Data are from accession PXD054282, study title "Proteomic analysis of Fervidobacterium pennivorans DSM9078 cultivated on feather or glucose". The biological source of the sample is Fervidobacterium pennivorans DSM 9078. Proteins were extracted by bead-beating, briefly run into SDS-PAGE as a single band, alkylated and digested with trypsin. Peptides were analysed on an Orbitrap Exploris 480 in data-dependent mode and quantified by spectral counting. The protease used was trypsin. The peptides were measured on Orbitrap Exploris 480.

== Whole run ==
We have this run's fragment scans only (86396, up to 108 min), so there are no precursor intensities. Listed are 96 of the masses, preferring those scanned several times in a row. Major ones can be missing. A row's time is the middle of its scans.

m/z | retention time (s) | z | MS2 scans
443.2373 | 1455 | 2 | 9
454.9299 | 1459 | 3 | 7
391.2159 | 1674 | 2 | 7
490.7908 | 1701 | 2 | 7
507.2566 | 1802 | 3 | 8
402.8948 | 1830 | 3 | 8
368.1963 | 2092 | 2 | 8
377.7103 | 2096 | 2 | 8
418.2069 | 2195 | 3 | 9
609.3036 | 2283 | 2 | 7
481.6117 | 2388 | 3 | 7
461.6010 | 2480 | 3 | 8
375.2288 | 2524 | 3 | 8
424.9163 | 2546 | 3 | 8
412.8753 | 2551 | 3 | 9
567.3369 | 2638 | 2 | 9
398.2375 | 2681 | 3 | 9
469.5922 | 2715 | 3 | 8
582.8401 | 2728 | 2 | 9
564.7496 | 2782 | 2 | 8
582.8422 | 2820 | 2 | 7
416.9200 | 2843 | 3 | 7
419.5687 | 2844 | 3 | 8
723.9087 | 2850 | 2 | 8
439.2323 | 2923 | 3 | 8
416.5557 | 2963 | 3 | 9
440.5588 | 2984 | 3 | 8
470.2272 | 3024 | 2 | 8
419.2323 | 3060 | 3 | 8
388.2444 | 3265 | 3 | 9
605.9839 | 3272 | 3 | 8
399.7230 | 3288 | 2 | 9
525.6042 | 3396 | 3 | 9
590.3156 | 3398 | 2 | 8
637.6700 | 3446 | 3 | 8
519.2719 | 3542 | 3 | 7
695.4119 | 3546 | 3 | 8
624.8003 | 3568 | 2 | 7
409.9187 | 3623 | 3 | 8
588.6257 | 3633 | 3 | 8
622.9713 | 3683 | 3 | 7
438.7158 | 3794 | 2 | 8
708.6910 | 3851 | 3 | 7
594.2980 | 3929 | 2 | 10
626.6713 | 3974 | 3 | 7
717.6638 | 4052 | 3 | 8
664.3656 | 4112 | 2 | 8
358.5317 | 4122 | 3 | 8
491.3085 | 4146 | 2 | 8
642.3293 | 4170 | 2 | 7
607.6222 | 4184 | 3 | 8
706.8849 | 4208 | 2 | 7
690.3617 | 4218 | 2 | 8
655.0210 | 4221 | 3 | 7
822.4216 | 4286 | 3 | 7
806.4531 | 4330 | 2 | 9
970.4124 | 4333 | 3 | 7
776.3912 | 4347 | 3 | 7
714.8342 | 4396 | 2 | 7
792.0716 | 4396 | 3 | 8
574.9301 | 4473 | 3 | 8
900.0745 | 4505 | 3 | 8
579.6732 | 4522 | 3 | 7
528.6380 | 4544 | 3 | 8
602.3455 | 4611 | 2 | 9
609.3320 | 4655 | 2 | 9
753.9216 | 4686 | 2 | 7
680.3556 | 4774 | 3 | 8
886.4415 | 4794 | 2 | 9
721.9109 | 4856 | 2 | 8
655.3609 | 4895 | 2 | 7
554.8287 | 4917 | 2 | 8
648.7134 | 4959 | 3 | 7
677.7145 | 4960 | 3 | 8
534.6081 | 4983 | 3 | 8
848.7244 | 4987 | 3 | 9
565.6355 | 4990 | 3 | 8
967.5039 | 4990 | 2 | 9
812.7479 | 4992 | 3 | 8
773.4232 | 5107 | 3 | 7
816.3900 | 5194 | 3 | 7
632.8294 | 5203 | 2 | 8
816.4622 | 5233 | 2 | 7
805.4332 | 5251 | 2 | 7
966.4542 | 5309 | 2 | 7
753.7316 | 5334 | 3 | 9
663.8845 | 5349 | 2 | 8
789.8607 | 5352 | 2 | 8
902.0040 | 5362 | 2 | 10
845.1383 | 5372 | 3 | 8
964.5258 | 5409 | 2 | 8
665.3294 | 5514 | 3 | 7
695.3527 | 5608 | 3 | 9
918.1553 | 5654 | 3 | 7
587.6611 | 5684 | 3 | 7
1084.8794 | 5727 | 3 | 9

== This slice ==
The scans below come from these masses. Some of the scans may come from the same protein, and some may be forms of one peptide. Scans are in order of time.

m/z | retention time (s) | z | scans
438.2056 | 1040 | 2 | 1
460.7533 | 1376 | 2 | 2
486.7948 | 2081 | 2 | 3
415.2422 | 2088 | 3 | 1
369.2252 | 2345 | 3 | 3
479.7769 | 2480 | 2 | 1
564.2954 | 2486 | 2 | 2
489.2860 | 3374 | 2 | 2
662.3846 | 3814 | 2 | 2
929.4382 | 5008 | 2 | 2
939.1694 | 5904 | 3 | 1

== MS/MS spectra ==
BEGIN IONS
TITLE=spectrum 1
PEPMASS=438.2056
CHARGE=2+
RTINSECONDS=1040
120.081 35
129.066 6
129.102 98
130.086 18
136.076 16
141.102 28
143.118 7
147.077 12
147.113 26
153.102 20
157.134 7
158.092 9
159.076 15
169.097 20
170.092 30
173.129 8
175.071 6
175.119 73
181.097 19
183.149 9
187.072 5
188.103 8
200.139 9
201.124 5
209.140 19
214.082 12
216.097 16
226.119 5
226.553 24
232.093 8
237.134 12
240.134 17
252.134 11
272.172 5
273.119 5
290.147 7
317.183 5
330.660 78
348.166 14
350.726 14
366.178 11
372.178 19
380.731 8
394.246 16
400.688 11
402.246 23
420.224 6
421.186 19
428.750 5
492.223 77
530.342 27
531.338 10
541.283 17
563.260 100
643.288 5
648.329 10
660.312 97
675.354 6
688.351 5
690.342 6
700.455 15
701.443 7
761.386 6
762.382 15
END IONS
Match: GGTPAAMDR
Certainty: confident
Peaks accounted for:
- y(5), 563.26
- y(6), 660.31
- y(6)^2, 330.66
- y(4), 492.22
- y(1), 175.12
- PA-CO internal, 141.10
- PA internal, 169.10
- y(7)-H2O^2, 372.18
- y(3), 421.19
- PAA internal, 240.13
- b(3), 216.10
- GT internal, 159.08
- y(8)-H2O^2, 400.69
- b(5)-H2O, 366.18
- y(1)-NH3, 158.09
- a(3), 188.10
- y(2), 290.15
- y(6)-NH3, 643.29
- y(2)-NH3, 273.12

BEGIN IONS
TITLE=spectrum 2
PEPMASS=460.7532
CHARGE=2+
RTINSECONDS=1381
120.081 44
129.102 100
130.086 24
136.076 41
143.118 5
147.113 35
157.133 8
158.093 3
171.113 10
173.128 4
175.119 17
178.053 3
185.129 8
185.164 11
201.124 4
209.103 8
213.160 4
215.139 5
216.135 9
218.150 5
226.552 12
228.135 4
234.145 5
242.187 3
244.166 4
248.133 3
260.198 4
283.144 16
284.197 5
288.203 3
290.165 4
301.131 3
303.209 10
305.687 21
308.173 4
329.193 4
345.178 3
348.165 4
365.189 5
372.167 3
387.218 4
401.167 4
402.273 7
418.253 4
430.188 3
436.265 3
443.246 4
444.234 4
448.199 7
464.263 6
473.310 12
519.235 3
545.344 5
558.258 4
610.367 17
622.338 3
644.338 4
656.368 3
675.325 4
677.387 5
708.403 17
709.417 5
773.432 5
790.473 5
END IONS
Match: FYHAVGVK
Certainty: confident
Peaks accounted for:
- y(1)-H2O, 129.10
- immonium F, 120.08
- immonium Y, 136.08
- y(1), 147.11
- y(1)-NH3, 130.09
- y(6)^2, 305.69
- y(6), 610.37
- a(2), 283.14
- y(5), 473.31
- AV internal, 171.11
- HA internal, 209.10
- y(4), 402.27
- b(3), 448.20
- y(7), 773.43
- AV-CO internal, 143.12
- HAV internal, 308.17
- y(7)^2, 387.22
- b(6), 675.33
- AVG internal, 228.14
- b(4), 519.24
- YHA internal, 372.17
- YH internal, 301.13
- b(3)-H2O, 430.19

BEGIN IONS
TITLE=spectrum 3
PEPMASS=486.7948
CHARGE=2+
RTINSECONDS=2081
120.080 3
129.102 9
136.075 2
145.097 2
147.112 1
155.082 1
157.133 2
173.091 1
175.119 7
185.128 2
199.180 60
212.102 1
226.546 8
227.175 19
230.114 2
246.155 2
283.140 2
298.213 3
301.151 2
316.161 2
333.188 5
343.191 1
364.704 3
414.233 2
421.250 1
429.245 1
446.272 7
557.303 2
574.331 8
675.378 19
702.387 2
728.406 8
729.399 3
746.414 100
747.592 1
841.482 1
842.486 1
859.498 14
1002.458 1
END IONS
Match: IIATQLSAR
Certainty: confident
Peaks accounted for:
- y(7), 746.41
- a(2), 199.18
- b(2), 227.18
- y(6), 675.38
- y(8), 859.50
- y(5), 574.33
- y(7)-H2O, 728.41
- y(1), 175.12
- y(4), 446.27
- y(3), 333.19
- y(7)-H2O^2, 364.70
- b(3), 298.21
- y(5)-NH3, 557.30
- ATQ-H2O internal, 283.14
- IA-CO internal, 157.13
- ATQ internal, 301.15
- y(2), 246.16
- IA internal, 185.13
- y(3)-NH3, 316.16
- AT-CO internal, 145.10
- TQ internal, 230.11
- IATQ internal, 414.23
- y(8)-H2O^2, 421.25
- AT internal, 173.09
- y(4)-NH3, 429.25
- y(8)-H2O isotope, 842.49
- y(8)-H2O, 841.48
- AT-H2O internal, 155.08
- TQ-H2O internal, 212.10

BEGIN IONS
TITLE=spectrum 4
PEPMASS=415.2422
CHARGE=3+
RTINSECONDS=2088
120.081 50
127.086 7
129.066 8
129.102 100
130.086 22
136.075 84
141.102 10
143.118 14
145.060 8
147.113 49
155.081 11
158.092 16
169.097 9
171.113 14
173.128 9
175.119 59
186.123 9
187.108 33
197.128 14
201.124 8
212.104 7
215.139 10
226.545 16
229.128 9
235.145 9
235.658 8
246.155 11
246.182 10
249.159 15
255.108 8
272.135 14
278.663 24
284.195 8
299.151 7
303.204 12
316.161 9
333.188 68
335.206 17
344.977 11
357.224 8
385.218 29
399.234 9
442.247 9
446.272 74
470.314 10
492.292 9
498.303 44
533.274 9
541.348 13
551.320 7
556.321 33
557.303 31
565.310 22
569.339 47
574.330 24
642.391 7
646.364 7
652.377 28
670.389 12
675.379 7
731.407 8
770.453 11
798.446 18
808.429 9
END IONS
Compared with scan 3, the neutral mass is about 271.13 Da heavier. The peaks in common include that scan's y(1), y(2), y(3), y(4), y(5) and y(6). Shifted by that mass: scan 3's b(2) to 498.30 (b(4) here), b(3) to 569.34 (b(5) here).
Match: DRIIATQLSAR
Certainty: confident
Peaks accounted for:
- y(4), 446.27
- y(3), 333.19
- y(1), 175.12
- b(5), 569.34
- b(4), 498.30
- y(5)-H2O, 556.32
- y(5)-NH3, 557.30
- b(3), 385.22
- b(6)-H2O, 652.38
- y(5)-H2O^2, 278.66
- y(5), 574.33
- b(7), 798.45
- y(1)-NH3, 158.09
- b(2), 272.14
- a(5), 541.35
- b(6), 670.39
- y(2), 246.16
- a(7), 770.45
- y(2)-NH3, 229.13
- LS-CO internal, 173.13
- y(3)-NH3, 316.16
- a(3), 357.22
- LS internal, 201.12
- b(2)-NH3, 255.11
- a(6), 642.39
- y(6), 675.38

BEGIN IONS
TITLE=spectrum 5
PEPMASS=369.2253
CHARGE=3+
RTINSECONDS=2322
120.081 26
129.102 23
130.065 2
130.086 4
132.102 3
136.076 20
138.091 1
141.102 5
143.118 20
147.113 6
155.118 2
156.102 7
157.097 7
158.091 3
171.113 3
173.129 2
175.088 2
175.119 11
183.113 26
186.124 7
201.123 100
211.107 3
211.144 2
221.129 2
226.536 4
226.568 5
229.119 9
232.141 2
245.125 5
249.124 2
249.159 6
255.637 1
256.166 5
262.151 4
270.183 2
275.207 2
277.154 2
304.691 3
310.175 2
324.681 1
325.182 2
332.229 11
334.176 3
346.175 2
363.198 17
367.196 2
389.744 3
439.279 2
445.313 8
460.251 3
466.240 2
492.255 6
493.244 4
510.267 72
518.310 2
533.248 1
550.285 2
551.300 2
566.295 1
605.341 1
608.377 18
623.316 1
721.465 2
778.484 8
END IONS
Match: EVVGIYIGKK
Certainty: confident
Peaks accounted for:
- a(2), 201.12
- y(1)-H2O, 129.10
- immonium Y, 136.08
- y(5), 608.38
- y(3), 332.23
- b(2), 229.12
- y(4), 445.31
- y(7), 778.48
- y(1), 147.11
- VVG internal, 256.17
- y(1)-NH3, 130.09
- b(2)-H2O, 211.11
- y(7)^2, 389.74
- y(5)^2, 304.69
- GIY internal, 334.18
- y(6), 721.47
- y(2), 275.21
- VGI internal, 270.18
- b(3)-H2O, 310.18
- y(8)^2, 439.28
- b(4)-H2O, 367.20

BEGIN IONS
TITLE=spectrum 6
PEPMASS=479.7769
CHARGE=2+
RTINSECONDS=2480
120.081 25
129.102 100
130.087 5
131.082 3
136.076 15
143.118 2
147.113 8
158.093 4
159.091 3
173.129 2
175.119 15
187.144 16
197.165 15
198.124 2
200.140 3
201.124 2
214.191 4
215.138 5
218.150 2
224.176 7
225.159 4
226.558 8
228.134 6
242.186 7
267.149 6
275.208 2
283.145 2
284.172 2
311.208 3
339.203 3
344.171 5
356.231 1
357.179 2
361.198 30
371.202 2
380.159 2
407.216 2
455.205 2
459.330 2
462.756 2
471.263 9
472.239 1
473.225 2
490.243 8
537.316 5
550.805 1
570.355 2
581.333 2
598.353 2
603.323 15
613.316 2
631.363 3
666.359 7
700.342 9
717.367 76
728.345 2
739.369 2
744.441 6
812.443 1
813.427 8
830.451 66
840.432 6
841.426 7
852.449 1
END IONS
Match: KLNLEWR
Certainty: confident
Peaks accounted for:
- y(5), 717.37
- y(6), 830.45
- y(2), 361.20
- y(1), 175.12
- y(4), 603.32
- y(5)-NH3, 700.34
- parent-NH3^2, 471.26
- y(3), 490.24
- y(6)-NH3, 813.43
- b(2)-H2O, 224.18
- b(2), 242.19
- LN internal, 228.13
- y(2)-NH3, 344.17
- a(2), 214.19
- b(2)-NH3, 225.16
- y(1)-NH3, 158.09
- b(3)-NH3, 339.20
- immonium W, 159.09
- LN-CO internal, 200.14
- NLE internal, 357.18
- y(6)-NH3^2, 407.22
- b(5), 598.35
- b(5)-NH3, 581.33
- b(3), 356.23
- y(6)-H2O, 812.44

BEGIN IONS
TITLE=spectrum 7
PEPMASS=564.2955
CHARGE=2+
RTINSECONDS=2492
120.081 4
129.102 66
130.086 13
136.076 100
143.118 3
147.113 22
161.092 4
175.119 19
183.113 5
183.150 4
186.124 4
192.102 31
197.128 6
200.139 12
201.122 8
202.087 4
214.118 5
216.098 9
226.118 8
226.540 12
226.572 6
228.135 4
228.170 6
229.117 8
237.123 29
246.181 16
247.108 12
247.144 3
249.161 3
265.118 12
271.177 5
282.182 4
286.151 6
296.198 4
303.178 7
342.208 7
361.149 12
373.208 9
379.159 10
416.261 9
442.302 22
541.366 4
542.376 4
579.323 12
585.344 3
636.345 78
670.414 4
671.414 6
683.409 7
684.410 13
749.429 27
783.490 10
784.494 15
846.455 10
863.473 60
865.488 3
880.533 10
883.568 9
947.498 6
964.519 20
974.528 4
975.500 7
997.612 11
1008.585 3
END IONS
Match: YTNLGYIQR
Certainty: confident
Peaks accounted for:
- immonium Y, 136.08
- y(5), 636.35
- y(7), 863.47
- a(2), 237.12
- y(6), 749.43
- y(8), 964.52
- y(1), 175.12
- y(4), 579.32
- b(2)-H2O, 247.11
- b(2), 265.12
- b(3)-H2O, 361.15
- NL-CO internal, 200.14
- b(3), 379.16
- y(3), 416.26
- TN internal, 216.10
- y(2), 303.18
- y(2)-NH3, 286.15
- y(8)-NH3, 947.50
- NL internal, 228.14
Likely co-fragmented peptide: KNVIEVPVVK [z=2] - y(1) 147.11, y(2) 246.18, y(4) 442.30, y(5) 541.37, y(6) 670.41, b(6) 683.41

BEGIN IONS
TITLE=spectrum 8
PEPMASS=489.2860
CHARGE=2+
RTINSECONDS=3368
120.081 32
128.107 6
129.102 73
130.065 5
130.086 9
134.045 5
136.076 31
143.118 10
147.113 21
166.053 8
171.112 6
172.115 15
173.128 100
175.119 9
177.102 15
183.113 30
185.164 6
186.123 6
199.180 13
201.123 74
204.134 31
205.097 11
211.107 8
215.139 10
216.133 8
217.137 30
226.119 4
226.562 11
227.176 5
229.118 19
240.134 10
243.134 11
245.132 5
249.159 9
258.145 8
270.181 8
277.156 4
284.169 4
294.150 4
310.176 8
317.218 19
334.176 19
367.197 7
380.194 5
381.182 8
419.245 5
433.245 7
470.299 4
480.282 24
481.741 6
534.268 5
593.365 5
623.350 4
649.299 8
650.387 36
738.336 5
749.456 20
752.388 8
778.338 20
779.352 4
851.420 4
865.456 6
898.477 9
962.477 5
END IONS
Against scan 5, the neutral mass is about 128.10 Da lighter. The peaks in common include that scan's b(2) and y(1). Shifted by that mass: scan 5's y(3) to 204.13 (y(2) here), y(4) to 317.22 (y(3) here), y(5) to 480.28 (y(4) here), y(6) to 593.37 (y(5) here), y(7) to 650.39 (y(6) here).
Match: EVVGIYIGK
Certainty: confident
Peaks accounted for:
- a(2), 201.12
- y(1)-H2O, 129.10
- y(6), 650.39
- immonium Y, 136.08
- y(2), 204.13
- y(4), 480.28
- y(1), 147.11
- y(7), 749.46
- b(2), 229.12
- y(3), 317.22
- GIY internal, 334.18
- y(1)-NH3, 130.09
- b(3)-H2O, 310.18
- b(2)-H2O, 211.11
- VGI internal, 270.18
- VGIY internal, 433.25
- b(4)-H2O, 367.20
- y(2)-H2O, 186.12
- y(5), 593.37

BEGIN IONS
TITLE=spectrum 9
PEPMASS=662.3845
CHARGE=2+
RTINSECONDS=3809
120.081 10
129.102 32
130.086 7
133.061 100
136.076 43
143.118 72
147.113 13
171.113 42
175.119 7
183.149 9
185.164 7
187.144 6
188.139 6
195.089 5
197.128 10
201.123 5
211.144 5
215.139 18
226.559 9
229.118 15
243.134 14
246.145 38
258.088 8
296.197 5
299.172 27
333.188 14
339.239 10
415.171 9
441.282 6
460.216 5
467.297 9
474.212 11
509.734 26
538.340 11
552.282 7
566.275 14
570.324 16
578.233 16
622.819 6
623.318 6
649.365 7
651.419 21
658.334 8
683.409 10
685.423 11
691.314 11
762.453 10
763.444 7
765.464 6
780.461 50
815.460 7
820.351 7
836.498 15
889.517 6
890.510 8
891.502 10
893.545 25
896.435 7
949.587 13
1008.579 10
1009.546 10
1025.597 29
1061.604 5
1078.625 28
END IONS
Match: no confident match

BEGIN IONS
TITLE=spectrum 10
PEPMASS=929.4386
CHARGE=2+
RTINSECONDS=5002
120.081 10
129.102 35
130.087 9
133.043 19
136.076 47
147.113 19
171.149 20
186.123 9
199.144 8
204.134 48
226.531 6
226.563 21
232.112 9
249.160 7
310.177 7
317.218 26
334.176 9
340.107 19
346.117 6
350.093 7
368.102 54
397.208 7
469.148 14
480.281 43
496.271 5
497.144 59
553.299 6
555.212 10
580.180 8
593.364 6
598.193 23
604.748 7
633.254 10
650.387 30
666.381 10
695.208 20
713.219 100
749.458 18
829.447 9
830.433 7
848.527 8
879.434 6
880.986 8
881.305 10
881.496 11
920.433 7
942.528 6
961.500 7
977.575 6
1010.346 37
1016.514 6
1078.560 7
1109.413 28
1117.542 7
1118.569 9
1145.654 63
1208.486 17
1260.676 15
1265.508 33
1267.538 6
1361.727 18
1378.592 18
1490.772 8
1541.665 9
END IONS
Compared with scan 8, this peptide measures about 880.31 Da heavier. The peaks in common include scan 8's y(1), y(2), y(3), y(4), y(5), y(6) and y(7). Moved by the same mass: that scan's b(2) to 1109.41 (b(10) here).
Match: C(pyrocam)SHETDPAEVVGIYIGK
Certainty: leaning
Peaks accounted for:
- b(6), 713.22
- y(11), 1145.65
- b(4), 497.14
- b(3), 368.10
- y(2), 204.13
- immonium Y, 136.08
- y(4), 480.28
- b(9), 1010.35
- y(1)-H2O, 129.10
- b(12), 1265.51
- y(6), 650.39
- b(10), 1109.41
- y(3), 317.22
- b(5), 598.19
- b(6)-H2O, 695.21
- VV-CO internal, 171.15
- y(1), 147.11
- a(3), 340.11
- b(13), 1378.59
- y(13), 1361.73
- y(7), 749.46
- b(11), 1208.49
- y(12), 1260.68
- a(4), 469.15
- b(8), 881.31
- b(12)^2, 633.25
- b(10)^2, 555.21
- b(14), 1541.67
- y(2)-H2O, 186.12
- y(1)-NH3, 130.09
- GIY internal, 334.18
- b(5)-H2O, 580.18
- y(8), 848.53
- VV internal, 199.14
- y(14), 1490.77
- parent-H2O^2, 920.43
- b(3)-H2O, 350.09
- PAEV internal, 397.21
- b(11)^2, 604.75
- y(5), 593.36
- PAEVVG internal, 553.30

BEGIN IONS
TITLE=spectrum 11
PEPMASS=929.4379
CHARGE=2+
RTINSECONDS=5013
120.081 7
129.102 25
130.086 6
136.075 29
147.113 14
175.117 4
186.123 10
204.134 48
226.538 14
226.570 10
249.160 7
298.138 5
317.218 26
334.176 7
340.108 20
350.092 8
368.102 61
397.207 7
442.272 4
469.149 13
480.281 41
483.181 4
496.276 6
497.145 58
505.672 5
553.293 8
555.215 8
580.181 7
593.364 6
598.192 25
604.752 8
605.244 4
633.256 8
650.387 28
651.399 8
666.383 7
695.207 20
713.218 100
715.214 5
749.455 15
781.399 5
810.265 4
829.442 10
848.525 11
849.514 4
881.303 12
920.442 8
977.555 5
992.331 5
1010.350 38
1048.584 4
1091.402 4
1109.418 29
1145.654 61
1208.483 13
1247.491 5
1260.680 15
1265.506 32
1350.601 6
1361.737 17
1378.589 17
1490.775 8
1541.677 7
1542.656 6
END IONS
Compared with scan 8, this peptide measures about 880.30 Da heavier. Shared peaks include that scan's y(1), y(2), y(3), y(4), y(5), y(6) and y(7). Moved by the same mass: scan 8's b(2) to 1109.42 (b(10) here).
Match: C(pyrocam)SHETDPAEVVGIYIGK
Certainty: leaning
Peaks accounted for:
- b(6), 713.22
- y(11), 1145.65
- b(3), 368.10
- b(4), 497.15
- y(2), 204.13
- y(4), 480.28
- b(9), 1010.35
- b(12), 1265.51
- b(10), 1109.42
- immonium Y, 136.08
- y(6), 650.39
- y(3), 317.22
- b(5), 598.19
- y(1)-H2O, 129.10
- b(6)-H2O, 695.21
- a(3), 340.11
- y(13), 1361.74
- b(13), 1378.59
- y(12), 1260.68
- y(7), 749.46
- y(1), 147.11
- a(4), 469.15
- b(11), 1208.48
- b(8), 881.30
- y(8), 848.53
- y(2)-H2O, 186.12
- b(10)^2, 555.22
- b(11)^2, 604.75
- b(12)^2, 633.26
- b(3)-H2O, 350.09
- y(14), 1490.78
- parent-H2O^2, 920.44
- GIY internal, 334.18
- PAEV internal, 397.21
- b(5)-H2O, 580.18
- PAEVV internal, 496.28
- y(5), 593.36
- y(1)-NH3, 130.09
- a(13), 1350.60
- y(9), 977.56
- b(9)-H2O, 992.33
- PAE internal, 298.14
- b(12)-H2O, 1247.49
- b(9)^2, 505.67
- b(10)-H2O, 1091.40
- b(7), 810.27
- HETD internal, 483.18

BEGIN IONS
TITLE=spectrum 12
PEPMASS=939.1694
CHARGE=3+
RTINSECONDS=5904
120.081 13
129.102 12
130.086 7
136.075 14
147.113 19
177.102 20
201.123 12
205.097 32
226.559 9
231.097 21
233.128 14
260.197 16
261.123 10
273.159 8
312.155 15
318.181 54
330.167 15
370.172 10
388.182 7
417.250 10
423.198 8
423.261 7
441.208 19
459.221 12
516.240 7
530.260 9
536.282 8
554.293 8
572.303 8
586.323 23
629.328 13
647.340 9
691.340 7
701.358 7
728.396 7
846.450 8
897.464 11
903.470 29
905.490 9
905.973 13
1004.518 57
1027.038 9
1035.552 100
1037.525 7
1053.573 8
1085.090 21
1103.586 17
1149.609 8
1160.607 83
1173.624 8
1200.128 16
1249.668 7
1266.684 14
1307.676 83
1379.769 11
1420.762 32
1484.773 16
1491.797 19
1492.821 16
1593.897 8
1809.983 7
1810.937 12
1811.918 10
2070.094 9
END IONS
Match: GFIVTEVPYSETLLNVRPVDYYIK
Certainty: confident
Peaks accounted for:
- y(17)^2, 1035.55
- b(3), 318.18
- b(2), 205.10
- y(4), 586.32
- y(18)^2, 1085.09
- TE internal, 231.10
- a(2), 177.10
- y(1), 147.11
- y(2), 260.20
- y(20)^2, 1200.13
- VTE internal, 330.17
- PVD internal, 312.16
- y(10), 1266.68
- PY-CO internal, 233.13
- immonium Y, 136.08
- immonium F, 120.08
- b(6)-H2O, 629.33
- VT internal, 201.12
- y(1)-H2O, 129.10
- y(11), 1379.77
- y(7), 897.46
- PY internal, 261.12
- b(4), 417.25
- y(17)-NH3^2, 1027.04
- b(6), 647.34
- y(15)^2, 905.49
- y(17), 2070.09
- y(8), 1053.57
- y(19)^2, 1149.61
- y(13), 1593.90
- y(15), 1809.98
- y(21)^2, 1249.67
- y(1)-NH3, 130.09
- y(5), 701.36
- b(7)-H2O, 728.40
- y(3), 423.26

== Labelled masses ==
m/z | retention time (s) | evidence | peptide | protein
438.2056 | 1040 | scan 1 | GGTPAAMDR | 6-phosphofructokinase (H9UE75)
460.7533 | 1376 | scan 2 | FYHAVGVK | 6-phosphofructokinase (H9UE75)
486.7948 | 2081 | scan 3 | IIATQLSAR | 6-phosphofructokinase (H9UE75)
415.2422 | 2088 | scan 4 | DRIIATQLSAR | 6-phosphofructokinase (H9UE75)
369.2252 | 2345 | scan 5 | EVVGIYIGKK | 6-phosphofructokinase (H9UE75)
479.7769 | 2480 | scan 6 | KLNLEWR | 6-phosphofructokinase (H9UE75)
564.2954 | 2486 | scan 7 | YTNLGYIQR | 6-phosphofructokinase (H9UE75)
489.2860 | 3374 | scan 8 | EVVGIYIGK | 6-phosphofructokinase (H9UE75)
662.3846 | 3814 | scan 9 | unassigned | -
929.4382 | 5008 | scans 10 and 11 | C(pyrocam)SHETDPAEVVGIYIGK (uncertain) | 6-phosphofructokinase (H9UE75), if the peptide is right
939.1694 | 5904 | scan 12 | GFIVTEVPYSETLLNVRPVDYYIK | 6-phosphofructokinase (H9UE75)

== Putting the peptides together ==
- Scans 1, 2, 3, 4, 5, 6, 7, 8 and 12: 9 peptides of 6-phosphofructokinase (Ferpe_1765, H9UE75). These scans cover residues 243-285 and 295-326 of its 333 residues. Scans 10 and 11 may belong here too.